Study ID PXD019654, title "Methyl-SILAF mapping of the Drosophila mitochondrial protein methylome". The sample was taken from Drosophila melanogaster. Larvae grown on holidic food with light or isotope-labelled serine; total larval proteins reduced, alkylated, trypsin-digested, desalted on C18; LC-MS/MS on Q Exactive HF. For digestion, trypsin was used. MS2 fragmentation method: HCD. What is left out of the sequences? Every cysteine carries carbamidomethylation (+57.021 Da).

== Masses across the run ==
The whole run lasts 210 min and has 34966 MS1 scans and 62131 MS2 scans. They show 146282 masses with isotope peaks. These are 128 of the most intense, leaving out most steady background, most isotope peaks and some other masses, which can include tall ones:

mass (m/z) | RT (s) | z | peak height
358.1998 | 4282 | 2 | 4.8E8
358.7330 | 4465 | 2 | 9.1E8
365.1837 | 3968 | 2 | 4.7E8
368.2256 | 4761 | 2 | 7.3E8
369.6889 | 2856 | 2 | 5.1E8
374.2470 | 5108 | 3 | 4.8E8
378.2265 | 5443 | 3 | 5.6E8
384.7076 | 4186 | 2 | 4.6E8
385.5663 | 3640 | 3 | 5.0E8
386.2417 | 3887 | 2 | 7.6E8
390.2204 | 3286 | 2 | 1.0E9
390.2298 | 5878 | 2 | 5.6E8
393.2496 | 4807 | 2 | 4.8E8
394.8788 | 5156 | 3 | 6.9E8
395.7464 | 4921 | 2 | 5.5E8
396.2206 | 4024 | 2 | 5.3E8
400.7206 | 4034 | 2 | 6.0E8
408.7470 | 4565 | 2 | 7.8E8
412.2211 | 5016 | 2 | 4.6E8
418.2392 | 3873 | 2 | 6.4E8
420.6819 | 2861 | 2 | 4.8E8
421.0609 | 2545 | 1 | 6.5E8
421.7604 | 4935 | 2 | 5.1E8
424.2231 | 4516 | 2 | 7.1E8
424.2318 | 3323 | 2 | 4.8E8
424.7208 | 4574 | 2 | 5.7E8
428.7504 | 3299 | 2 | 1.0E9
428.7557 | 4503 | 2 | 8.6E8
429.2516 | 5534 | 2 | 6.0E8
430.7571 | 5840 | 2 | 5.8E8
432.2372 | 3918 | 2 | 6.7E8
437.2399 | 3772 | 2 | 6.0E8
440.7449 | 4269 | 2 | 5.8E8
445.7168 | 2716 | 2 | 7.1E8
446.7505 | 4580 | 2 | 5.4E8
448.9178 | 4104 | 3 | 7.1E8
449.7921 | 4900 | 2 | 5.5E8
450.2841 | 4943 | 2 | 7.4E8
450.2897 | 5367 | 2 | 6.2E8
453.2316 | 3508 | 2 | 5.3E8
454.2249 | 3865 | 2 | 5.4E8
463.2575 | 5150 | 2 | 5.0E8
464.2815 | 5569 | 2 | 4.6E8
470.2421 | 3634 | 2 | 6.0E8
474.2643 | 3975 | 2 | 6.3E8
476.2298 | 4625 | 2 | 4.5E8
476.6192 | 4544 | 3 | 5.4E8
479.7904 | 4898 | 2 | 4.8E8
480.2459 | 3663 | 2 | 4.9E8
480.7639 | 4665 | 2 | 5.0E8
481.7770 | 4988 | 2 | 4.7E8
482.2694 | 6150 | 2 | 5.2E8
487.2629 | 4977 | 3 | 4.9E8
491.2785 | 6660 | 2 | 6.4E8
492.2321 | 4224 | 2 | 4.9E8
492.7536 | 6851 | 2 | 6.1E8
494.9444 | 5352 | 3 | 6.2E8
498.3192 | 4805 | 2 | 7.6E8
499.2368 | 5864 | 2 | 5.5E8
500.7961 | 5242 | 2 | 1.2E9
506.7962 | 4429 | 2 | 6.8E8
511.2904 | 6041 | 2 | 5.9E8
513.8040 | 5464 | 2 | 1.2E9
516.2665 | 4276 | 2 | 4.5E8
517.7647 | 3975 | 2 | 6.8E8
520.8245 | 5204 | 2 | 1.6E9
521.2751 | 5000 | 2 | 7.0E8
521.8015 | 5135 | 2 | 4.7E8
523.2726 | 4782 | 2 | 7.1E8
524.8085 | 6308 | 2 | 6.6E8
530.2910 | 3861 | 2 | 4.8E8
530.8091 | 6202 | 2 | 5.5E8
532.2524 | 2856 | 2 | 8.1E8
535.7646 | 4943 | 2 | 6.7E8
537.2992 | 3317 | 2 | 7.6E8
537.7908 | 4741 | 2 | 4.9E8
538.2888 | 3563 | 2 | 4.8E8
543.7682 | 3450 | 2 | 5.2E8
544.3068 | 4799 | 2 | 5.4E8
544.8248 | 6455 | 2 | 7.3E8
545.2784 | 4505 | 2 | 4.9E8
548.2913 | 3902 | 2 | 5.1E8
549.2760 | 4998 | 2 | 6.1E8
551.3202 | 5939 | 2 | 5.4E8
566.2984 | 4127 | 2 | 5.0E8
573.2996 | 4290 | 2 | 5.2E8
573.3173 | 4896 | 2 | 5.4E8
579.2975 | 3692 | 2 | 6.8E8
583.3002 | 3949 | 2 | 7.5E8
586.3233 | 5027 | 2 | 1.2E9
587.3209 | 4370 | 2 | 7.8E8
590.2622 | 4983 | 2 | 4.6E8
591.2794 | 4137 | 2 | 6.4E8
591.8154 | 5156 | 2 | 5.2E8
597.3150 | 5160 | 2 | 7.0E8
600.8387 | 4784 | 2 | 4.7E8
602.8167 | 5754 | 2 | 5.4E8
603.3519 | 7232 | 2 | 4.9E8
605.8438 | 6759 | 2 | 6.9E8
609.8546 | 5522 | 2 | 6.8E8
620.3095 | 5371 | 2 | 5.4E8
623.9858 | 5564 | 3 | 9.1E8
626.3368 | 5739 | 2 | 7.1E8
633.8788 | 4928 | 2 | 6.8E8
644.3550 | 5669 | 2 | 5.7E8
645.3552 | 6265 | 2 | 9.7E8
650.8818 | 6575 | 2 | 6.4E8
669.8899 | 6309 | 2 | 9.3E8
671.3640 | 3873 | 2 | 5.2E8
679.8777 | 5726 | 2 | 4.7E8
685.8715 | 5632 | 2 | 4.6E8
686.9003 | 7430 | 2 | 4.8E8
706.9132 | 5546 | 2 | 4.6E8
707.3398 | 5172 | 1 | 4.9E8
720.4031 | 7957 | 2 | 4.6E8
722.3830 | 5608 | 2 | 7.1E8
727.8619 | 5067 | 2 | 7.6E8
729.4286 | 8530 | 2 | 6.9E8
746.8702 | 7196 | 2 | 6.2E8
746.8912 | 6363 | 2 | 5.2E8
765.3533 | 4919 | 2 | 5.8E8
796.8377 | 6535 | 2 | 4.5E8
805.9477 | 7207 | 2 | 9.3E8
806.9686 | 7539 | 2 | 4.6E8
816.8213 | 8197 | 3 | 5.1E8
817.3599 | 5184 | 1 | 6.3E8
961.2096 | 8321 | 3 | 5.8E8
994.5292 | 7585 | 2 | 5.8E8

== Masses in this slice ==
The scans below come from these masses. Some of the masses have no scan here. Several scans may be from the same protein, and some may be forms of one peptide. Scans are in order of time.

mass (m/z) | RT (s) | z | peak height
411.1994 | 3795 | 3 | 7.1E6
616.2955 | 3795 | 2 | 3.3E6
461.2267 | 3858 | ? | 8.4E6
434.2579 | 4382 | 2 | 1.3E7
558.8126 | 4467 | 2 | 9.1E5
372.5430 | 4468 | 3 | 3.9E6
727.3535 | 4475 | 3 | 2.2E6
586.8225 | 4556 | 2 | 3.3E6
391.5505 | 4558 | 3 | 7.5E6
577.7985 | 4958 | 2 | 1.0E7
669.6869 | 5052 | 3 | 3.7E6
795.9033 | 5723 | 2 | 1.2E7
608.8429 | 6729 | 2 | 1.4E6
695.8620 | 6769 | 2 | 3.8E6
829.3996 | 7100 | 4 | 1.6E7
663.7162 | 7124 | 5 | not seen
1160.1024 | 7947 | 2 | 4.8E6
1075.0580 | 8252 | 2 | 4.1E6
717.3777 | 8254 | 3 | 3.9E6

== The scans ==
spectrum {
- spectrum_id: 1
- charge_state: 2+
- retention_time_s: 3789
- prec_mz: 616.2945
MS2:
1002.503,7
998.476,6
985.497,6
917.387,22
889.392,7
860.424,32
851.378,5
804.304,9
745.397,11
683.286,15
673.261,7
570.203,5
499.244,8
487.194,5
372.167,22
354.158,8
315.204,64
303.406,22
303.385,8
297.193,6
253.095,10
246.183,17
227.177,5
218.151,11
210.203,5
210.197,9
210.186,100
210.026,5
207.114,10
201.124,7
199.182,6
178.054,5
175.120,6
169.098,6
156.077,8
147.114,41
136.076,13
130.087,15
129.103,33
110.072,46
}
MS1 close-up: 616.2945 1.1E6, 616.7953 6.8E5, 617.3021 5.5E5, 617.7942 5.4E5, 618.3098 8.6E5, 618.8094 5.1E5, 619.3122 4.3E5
Ion assignments: 110.072 imm H | 129.103 y1-H2O | 130.087 y1-NH3 | 136.076 imm Y | 147.114 y1 | 169.098 int(PA) | 201.124 y2-NH3 | 207.114 a2 | 218.151 y2 | 253.095 int(HN(deam)) | 297.193 y3-H2O | 315.204 y3 | 354.158 b3-H2O | 372.167 b3 | 487.194 b4 | 499.244 y9²⁺ | 673.261 b6 | 745.397 y7 | 804.304 b7 | 860.424 y8 | 889.392 a8 | 917.387 b8
Hits:
- AYHN(deam)GEMLPAK (confidence 0.99)

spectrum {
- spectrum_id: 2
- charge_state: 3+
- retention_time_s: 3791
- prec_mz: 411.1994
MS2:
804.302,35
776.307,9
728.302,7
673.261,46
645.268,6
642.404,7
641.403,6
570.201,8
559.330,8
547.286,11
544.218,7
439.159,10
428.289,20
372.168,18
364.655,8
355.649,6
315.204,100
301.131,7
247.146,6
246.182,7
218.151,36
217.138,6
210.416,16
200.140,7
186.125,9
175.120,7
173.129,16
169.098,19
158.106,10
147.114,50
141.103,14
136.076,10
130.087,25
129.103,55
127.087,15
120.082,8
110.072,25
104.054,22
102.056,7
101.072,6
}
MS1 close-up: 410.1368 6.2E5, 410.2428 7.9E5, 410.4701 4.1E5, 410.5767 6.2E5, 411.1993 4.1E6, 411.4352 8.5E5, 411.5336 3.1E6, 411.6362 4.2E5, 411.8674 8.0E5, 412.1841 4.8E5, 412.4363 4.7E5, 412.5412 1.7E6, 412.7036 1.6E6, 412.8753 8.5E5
The same neutral mass as scan 1, at another charge and at about the same time. Recurring here: that scan's b3, b6, b7, y1, y2 and y3.
Ion assignments: 102.056 imm E | 104.054 imm M | 110.072 imm H | 129.103 y1-H2O | 130.087 y1-NH3 | 136.076 imm Y | 141.103 int(PA-CO) | 147.114 y1 | 158.106 y3²⁺ | 169.098 int(PA) | 200.140 y2-H2O | 218.151 y2 | 301.131 int(YH) | 315.204 y3 | 372.168 b3 | 428.289 y4 | 439.159 int(HN(deam)GE) | 544.218 b5 | 559.330 y5 | 645.268 a6 | 673.261 b6 | 776.307 a7 | 804.302 b7
Hits:
- AYHN(deam)GEMLPAK (confidence 0.95)

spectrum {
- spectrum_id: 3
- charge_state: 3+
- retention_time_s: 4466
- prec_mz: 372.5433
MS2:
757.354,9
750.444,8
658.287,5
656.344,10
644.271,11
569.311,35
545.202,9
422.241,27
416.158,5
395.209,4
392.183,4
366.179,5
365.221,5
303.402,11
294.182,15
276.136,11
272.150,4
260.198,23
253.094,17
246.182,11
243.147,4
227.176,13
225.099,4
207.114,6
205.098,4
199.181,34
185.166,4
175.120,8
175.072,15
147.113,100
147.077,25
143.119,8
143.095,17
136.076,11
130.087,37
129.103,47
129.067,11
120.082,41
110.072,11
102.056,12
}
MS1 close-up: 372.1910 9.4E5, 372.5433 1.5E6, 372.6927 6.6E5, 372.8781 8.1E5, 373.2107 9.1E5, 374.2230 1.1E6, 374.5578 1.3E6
Ion assignments: 102.056 imm E | 110.072 imm H | 129.103 y1-H2O | 130.087 y1-NH3 | 136.076 imm Y | 147.113 y1 | 246.182 y2 | 366.179 b3 | 392.183 int(YEV) | 416.158 int(DHY) | 545.202 int(DHYE) | 658.287 b5 | 750.444 y6 | 757.354 b6
Hits:
- IDHYEVLVK (confidence 0.99)
Further peaks fit a co-eluting peptide: SSFGAFK (2+), giving 175.072 b2 | 294.182 y2 | 365.221 y3 | 422.241 y4 | 569.311 y5 | 656.344 y6

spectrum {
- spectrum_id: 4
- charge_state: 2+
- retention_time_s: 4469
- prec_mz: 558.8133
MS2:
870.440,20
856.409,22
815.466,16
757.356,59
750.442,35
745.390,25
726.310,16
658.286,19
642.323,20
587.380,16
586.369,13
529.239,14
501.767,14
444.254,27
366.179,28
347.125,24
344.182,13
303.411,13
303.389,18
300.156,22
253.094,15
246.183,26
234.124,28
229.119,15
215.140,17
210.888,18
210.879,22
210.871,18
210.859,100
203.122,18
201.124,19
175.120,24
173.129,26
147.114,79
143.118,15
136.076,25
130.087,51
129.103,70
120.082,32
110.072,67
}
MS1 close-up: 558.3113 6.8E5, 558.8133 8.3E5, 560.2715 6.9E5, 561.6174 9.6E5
Ion assignments: 110.072 imm H | 129.103 y1-H2O | 130.087 y1-NH3 | 136.076 imm Y | 147.114 y1 | 201.124 a2 | 229.119 b2 | 246.183 y2 | 253.094 int(DH) | 366.179 b3 | 444.254 y7²⁺ | 501.767 y8²⁺ | 529.239 b4 | 587.380 y5 | 658.286 b5 | 750.442 y6 | 757.356 b6 | 870.440 b7
Hits:
- IDHYEVLVK with an M+1 precursor (confidence 0.99)

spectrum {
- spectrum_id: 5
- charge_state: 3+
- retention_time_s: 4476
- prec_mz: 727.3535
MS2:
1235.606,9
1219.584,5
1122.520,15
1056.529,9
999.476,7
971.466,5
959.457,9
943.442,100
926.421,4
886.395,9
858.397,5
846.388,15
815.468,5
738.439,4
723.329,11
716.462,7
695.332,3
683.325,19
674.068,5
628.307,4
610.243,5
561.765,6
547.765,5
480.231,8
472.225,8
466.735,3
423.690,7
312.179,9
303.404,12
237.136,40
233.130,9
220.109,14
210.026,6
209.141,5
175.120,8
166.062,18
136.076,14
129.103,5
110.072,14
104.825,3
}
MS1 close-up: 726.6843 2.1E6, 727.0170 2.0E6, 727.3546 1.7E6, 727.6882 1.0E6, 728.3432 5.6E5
Ion assignments: 110.072 imm H | 136.076 imm Y | 175.120 y1 | 209.141 a2 | 237.136 b2 | 312.179 y2 | 423.690 b7²⁺ | 472.225 y8²⁺ | 480.231 b8²⁺ | 561.765 b9²⁺ | 610.243 int(PSHQC) | 683.325 y6 | 723.329 int(PSHQCL) | 846.388 y7 | 926.421 y8-NH3 | 943.442 y8 | 959.457 b8 | 971.466 y16²⁺ | 1056.529 y9 | 1122.520 b9 | 1219.584 y10 | 1235.606 b10
Hits:
- VHPSHQCLYIPYGGQEHR with an M+2 precursor (confidence 0.99)

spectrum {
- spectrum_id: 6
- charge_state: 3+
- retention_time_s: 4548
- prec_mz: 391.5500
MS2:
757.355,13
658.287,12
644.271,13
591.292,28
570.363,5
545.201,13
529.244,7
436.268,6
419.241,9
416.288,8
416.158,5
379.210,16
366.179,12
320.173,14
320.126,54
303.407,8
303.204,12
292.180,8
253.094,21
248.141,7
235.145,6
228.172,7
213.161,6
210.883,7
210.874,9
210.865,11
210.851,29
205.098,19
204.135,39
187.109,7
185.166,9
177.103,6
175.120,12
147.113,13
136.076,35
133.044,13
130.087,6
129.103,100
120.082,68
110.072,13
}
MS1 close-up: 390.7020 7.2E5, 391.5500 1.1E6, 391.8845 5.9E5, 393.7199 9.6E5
Relative to scan 3, the neutral mass is about 57.02 Da heavier. The peaks in common include scan 3's b3, b5 and b6. Shifted by that mass: scan 3's y1 to 204.135 (y2 here), y2 to 303.204 (y3 here).
Ion assignments: 110.072 imm H | 136.076 imm Y | 187.109 y2-NH3 | 204.135 y2 | 303.204 y3 | 366.179 b3 | 416.158 int(DHY) | 416.288 y4 | 529.244 b4 | 545.201 int(DHYE) | 658.287 b5 | 757.355 b6
Hits:
- IDHYEVLVKG (confidence 0.99)

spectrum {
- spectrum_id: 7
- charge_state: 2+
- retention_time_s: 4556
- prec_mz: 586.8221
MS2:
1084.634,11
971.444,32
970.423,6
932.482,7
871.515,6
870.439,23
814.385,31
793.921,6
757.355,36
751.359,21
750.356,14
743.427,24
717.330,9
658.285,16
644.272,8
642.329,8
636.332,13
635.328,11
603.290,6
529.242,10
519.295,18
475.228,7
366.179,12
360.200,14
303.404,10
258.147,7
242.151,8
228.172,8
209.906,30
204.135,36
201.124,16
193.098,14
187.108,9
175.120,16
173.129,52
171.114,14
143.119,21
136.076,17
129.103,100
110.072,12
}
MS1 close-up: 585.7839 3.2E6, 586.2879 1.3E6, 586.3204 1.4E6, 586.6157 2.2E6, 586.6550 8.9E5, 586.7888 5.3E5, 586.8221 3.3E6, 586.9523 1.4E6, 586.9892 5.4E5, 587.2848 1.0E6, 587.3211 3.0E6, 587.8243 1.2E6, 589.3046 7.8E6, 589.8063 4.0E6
Same neutral mass as scan 6, in a different charge state and at about the same time. The peaks in common include that scan's b3, b4, b5, b6 and y2.
Ion assignments: 110.072 imm H | 136.076 imm Y | 187.108 y2-NH3 | 201.124 a2 | 204.135 y2 | 366.179 b3 | 529.242 b4 | 658.285 b5 | 757.355 b6 | 870.439 b7
Hits:
- IDHYEVLVKG (confidence 0.99)
Further peaks fit a co-eluting peptide: LSAGLMGANEPNQDGQR (3+), giving 175.120 y1 | 360.200 y3 | 475.228 y4 | 603.290 y5 | 717.330 y6 | 814.385 y7

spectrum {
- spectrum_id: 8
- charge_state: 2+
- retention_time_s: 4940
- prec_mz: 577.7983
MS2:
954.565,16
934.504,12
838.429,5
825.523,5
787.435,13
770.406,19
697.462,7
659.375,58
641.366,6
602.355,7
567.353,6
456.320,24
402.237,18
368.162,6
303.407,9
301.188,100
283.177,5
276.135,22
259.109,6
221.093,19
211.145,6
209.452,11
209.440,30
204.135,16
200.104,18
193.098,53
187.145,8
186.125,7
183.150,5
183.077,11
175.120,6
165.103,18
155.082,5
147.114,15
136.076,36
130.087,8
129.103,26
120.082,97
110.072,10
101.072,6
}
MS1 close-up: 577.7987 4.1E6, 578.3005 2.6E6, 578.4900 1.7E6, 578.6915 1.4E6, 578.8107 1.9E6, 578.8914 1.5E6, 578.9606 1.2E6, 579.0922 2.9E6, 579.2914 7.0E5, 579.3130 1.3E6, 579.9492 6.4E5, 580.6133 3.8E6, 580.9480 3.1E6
Ion assignments: 101.072 imm Q | 120.082 imm F | 129.103 y1-H2O | 130.087 y1-NH3 | 136.076 imm Y | 147.114 y1 | 155.082 int(PG) | 186.125 y2-H2O | 193.098 a2 | 204.135 y2 | 221.093 b2 | 276.135 int(FQ) | 283.177 y3-H2O | 301.188 y3 | 368.162 b3 | 402.237 y4 | 602.355 y6 | 641.366 y7-H2O | 659.375 y7 | 770.406 y8-NH3 | 787.435 y8 | 934.504 y9
Hits:
- GYFQGSLTPGK (confidence 0.99)

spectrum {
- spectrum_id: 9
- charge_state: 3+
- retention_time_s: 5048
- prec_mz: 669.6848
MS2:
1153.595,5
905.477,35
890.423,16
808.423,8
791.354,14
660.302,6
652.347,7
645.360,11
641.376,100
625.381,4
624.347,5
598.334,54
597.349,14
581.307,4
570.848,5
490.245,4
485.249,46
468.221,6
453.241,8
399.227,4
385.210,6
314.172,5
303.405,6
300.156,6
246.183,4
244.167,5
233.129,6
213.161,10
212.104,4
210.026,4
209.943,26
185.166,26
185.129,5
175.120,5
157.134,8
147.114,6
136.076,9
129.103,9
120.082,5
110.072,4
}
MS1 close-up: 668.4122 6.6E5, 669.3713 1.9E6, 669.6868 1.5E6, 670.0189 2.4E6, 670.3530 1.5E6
Ion assignments: 129.103 y1-H2O | 136.076 imm Y | 147.114 y1 | 185.166 a2 | 213.161 b2 | 246.183 y2 | 385.210 b7²⁺ | 453.241 y9²⁺ | 645.360 y7 | 808.423 y8 | 905.477 y9
Hits:
- VIPNKGCAYVPYGGGEVVK (confidence 0.90)

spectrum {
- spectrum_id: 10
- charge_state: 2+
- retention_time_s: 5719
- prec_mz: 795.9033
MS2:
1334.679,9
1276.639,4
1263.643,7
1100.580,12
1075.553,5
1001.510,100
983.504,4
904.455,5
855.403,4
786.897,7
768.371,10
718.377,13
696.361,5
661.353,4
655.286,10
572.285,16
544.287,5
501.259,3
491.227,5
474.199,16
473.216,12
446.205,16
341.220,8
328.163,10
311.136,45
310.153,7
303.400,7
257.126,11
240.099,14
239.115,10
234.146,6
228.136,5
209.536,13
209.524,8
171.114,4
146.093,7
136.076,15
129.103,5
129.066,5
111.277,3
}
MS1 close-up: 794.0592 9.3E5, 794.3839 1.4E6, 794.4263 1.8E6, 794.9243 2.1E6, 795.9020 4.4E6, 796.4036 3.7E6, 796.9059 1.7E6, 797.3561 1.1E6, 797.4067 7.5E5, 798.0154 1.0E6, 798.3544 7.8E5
Ion assignments: 129.103 y1-H2O | 136.076 imm Y | 234.146 y2 | 239.115 b2-H2O | 240.099 b2-NH3 | 257.126 b2 | 310.153 b3-H2O | 311.136 b3-NH3 | 328.163 b3 | 473.216 b4-H2O | 474.199 b4-NH3 | 491.227 b4 | 501.259 y9²⁺ | 572.285 b5-H2O | 655.286 int(PWGGQE) | 661.353 y6 | 718.377 y7 | 786.897 prec-H2O²⁺ | 904.455 y8 | 983.504 y9-H2O | 1001.510 y9 | 1100.580 y10 | 1263.643 y11 | 1334.679 y12
Hits:
- QQAYVPWGGQEISK (confidence 0.99)

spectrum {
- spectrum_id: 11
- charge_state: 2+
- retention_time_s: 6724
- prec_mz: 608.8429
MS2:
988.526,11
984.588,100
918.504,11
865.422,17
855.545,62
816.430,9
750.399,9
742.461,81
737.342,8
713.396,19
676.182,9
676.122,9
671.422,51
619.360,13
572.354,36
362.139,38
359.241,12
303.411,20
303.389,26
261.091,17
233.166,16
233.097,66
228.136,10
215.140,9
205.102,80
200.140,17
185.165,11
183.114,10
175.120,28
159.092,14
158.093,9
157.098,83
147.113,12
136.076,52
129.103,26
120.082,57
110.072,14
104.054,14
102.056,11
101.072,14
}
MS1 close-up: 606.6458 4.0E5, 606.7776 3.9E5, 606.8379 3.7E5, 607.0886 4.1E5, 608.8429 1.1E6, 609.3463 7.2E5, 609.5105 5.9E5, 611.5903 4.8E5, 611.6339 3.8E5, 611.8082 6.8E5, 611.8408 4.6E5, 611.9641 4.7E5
Ion assignments: 102.056 imm E | 104.054 imm M | 158.093 y1-NH3 | 175.120 y1 | 205.102 a2 | 233.097 b2 | 261.091 int(ME) | 359.241 y3 | 362.139 b3 | 572.354 y5 | 671.422 y6 | 742.461 y7 | 855.545 y8 | 984.588 y9
Hits:
- TMELAVNVLAR (confidence 0.99)

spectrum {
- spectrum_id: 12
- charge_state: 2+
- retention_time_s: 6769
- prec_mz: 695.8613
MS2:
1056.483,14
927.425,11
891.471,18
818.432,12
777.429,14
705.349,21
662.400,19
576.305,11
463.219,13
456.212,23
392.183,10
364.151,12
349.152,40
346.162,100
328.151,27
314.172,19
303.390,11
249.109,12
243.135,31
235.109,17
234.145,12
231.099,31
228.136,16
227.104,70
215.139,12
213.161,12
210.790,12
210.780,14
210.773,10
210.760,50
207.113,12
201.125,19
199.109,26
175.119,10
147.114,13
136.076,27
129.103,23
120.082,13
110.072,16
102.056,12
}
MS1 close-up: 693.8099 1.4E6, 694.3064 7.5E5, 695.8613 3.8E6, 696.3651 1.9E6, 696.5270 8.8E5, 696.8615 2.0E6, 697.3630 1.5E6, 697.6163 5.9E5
Ion assignments: 102.056 y1-H2O | 136.076 imm Y | 215.139 a2 | 231.099 y2-H2O | 243.135 b2 | 249.109 y2 | 314.172 b3 | 328.151 y3-H2O | 346.162 y3 | 364.151 int(EAY) | 392.183 int(YEV) | 456.212 y4-H2O | 463.219 int(AYEV) | 705.349 b6 | 818.432 b7
Hits:
- LEAYEVLVQPET (confidence 0.98)

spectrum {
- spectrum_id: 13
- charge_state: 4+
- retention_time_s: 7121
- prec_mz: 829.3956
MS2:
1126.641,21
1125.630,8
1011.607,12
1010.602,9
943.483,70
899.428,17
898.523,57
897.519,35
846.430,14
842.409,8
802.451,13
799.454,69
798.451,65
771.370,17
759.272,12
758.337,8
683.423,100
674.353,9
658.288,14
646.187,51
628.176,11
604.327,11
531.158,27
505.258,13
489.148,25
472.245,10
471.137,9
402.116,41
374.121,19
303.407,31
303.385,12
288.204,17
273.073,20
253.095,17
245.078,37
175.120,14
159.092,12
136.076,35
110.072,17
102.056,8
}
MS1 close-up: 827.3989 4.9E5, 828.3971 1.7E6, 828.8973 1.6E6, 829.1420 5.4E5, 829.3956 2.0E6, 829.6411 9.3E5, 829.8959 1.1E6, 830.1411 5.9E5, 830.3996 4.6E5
Ion assignments: 102.056 imm E | 110.072 imm H | 136.076 imm Y | 159.092 imm W | 175.120 y1 | 253.095 b2 | 472.245 y9²⁺ | 505.258 y4 | 604.327 y5 | 658.288 b5 | 771.370 b6 | 842.409 b7 | 846.430 y8 | 899.428 b8 | 943.483 y9
Hits:
- HDYELLAGYGYGWVHDSHGNVPGNAVLCGR with an M+1 precursor (confidence 0.85)

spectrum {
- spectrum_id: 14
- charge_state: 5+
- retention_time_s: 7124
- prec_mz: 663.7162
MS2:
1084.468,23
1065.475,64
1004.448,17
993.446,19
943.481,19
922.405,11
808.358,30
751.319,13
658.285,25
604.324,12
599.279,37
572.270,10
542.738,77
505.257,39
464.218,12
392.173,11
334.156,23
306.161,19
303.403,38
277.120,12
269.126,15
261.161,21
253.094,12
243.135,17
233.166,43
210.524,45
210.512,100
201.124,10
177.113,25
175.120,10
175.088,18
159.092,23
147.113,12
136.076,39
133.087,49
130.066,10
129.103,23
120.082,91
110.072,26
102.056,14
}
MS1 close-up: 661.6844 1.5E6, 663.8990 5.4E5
Ion assignments: 102.056 imm E | 110.072 imm H | 136.076 imm Y | 159.092 imm W | 175.120 y1 | 253.094 b2 | 392.173 y3 | 505.257 y4 | 604.324 y5 | 658.285 b5 | 943.481 y9
Hits:
- HDYELLAGYGYGWVHDSHGNVPGNAVLCGR with an M+1 precursor (confidence 0.60)

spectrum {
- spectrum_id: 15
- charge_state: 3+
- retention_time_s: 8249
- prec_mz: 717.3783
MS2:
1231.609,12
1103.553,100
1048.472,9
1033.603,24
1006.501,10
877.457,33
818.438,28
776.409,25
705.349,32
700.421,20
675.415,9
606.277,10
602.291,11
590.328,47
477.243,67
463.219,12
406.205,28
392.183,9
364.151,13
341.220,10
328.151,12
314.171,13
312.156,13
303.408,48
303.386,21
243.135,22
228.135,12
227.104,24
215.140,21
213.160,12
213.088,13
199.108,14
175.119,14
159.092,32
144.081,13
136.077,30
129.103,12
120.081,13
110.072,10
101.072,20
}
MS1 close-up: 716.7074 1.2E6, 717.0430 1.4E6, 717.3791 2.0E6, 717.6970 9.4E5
Ion assignments: 101.072 imm Q | 136.077 imm Y | 159.092 imm W | 175.119 y1 | 199.108 int(PE-CO) | 213.160 int(VL) | 215.140 a2 | 227.104 int(PE) | 228.135 int(VQ) | 243.135 b2 | 314.171 b3 | 328.151 int(PET) | 341.220 int(LVQ) | 364.151 int(EAY) | 392.183 int(YEV) | 406.205 y4 | 463.219 int(AYEV) | 590.328 y6 | 606.277 b5 | 705.349 b6 | 776.409 y7 | 818.438 b7 | 877.457 y8 | 1006.501 y9 | 1103.553 y10 | 1231.609 y11
Hits:
- LEAYEVLVQPETWIASSGR with an M+2 precursor (confidence 0.99)

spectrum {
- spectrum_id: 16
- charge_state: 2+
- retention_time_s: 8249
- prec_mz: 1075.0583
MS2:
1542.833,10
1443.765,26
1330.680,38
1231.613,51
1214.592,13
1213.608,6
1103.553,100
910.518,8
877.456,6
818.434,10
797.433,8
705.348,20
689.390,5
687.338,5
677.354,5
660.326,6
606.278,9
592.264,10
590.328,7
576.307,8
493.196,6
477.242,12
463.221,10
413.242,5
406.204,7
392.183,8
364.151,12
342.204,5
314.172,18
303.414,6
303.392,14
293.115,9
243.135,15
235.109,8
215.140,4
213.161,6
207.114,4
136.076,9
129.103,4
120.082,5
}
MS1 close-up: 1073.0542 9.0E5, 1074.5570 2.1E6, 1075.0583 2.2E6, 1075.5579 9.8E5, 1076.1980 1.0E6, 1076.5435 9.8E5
Ion assignments: 136.076 imm Y | 207.114 int(AY-CO) | 213.161 int(VL) | 215.140 a2 | 235.109 int(AY) | 243.135 b2 | 293.115 int(YE) | 314.172 b3 | 342.204 int(EVL) | 364.151 int(EAY) | 392.183 int(YEV) | 406.204 y4 | 463.221 int(AYEV) | 493.196 int(EAYE) | 590.328 y6 | 606.278 b5 | 677.354 a6 | 687.338 b6-H2O | 705.348 b6 | 818.434 b7 | 877.456 y8 | 1103.553 y10 | 1213.608 y11-H2O | 1214.592 y11-NH3 | 1231.613 y11 | 1330.680 y12 | 1443.765 y13 | 1542.833 y14
Hits:
- LEAYEVLVQPETWIASSGR with an M+1 precursor (confidence 0.99)

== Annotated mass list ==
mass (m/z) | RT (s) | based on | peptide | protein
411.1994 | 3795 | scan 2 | AYHN(deam)GEMLPAK | RE03883p (Q7JZZ3)
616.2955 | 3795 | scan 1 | AYHN(deam)GEMLPAK | RE03883p (Q7JZZ3)
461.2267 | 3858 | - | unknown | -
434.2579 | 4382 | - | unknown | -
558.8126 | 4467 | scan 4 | IDHYEVLVK with an M+1 precursor | RE03883p (Q7JZZ3)
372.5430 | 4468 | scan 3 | IDHYEVLVK | RE03883p (Q7JZZ3)
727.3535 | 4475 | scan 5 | VHPSHQCLYIPYGGQEHR with an M+2 precursor | RE03883p (Q7JZZ3)
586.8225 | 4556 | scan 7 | IDHYEVLVKG | RE03883p (Q7JZZ3)
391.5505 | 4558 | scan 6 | IDHYEVLVKG | RE03883p (Q7JZZ3)
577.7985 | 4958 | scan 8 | GYFQGSLTPGK | RE03883p (Q7JZZ3)
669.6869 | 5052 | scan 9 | VIPNKGCAYVPYGGGEVVK | RE03883p (Q7JZZ3)
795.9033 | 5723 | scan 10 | QQAYVPWGGQEISK | RE03883p (Q7JZZ3)
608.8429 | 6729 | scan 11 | TMELAVNVLAR | Adck1
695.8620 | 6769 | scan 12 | LEAYEVLVQPET | RE03883p (Q7JZZ3)
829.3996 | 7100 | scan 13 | HDYELLAGYGYGWVHDSHGNVPGNAVLCGR with an M+1 precursor | RE03883p (Q7JZZ3)
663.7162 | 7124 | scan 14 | HDYELLAGYGYGWVHDSHGNVPGNAVLCGR with an M+1 precursor (uncertain) | RE03883p (Q7JZZ3), if the peptide is right
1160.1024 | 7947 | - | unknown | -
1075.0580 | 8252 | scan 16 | LEAYEVLVQPETWIASSGR with an M+1 precursor | RE03883p (Q7JZZ3)
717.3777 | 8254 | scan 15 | LEAYEVLVQPETWIASSGR with an M+2 precursor | RE03883p (Q7JZZ3)

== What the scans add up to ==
- Scans 1, 2, 3, 4, 5, 6, 7, 8, 9, 10, 12, 13, 15 and 16: 10 peptides of RE03883p (Dmel\CG13321, Q7JZZ3). These scans cover residues 36-46, 52-65, 107-154, 188-236 and 277-286 of its 286 residues. Scan 14 may belong here too.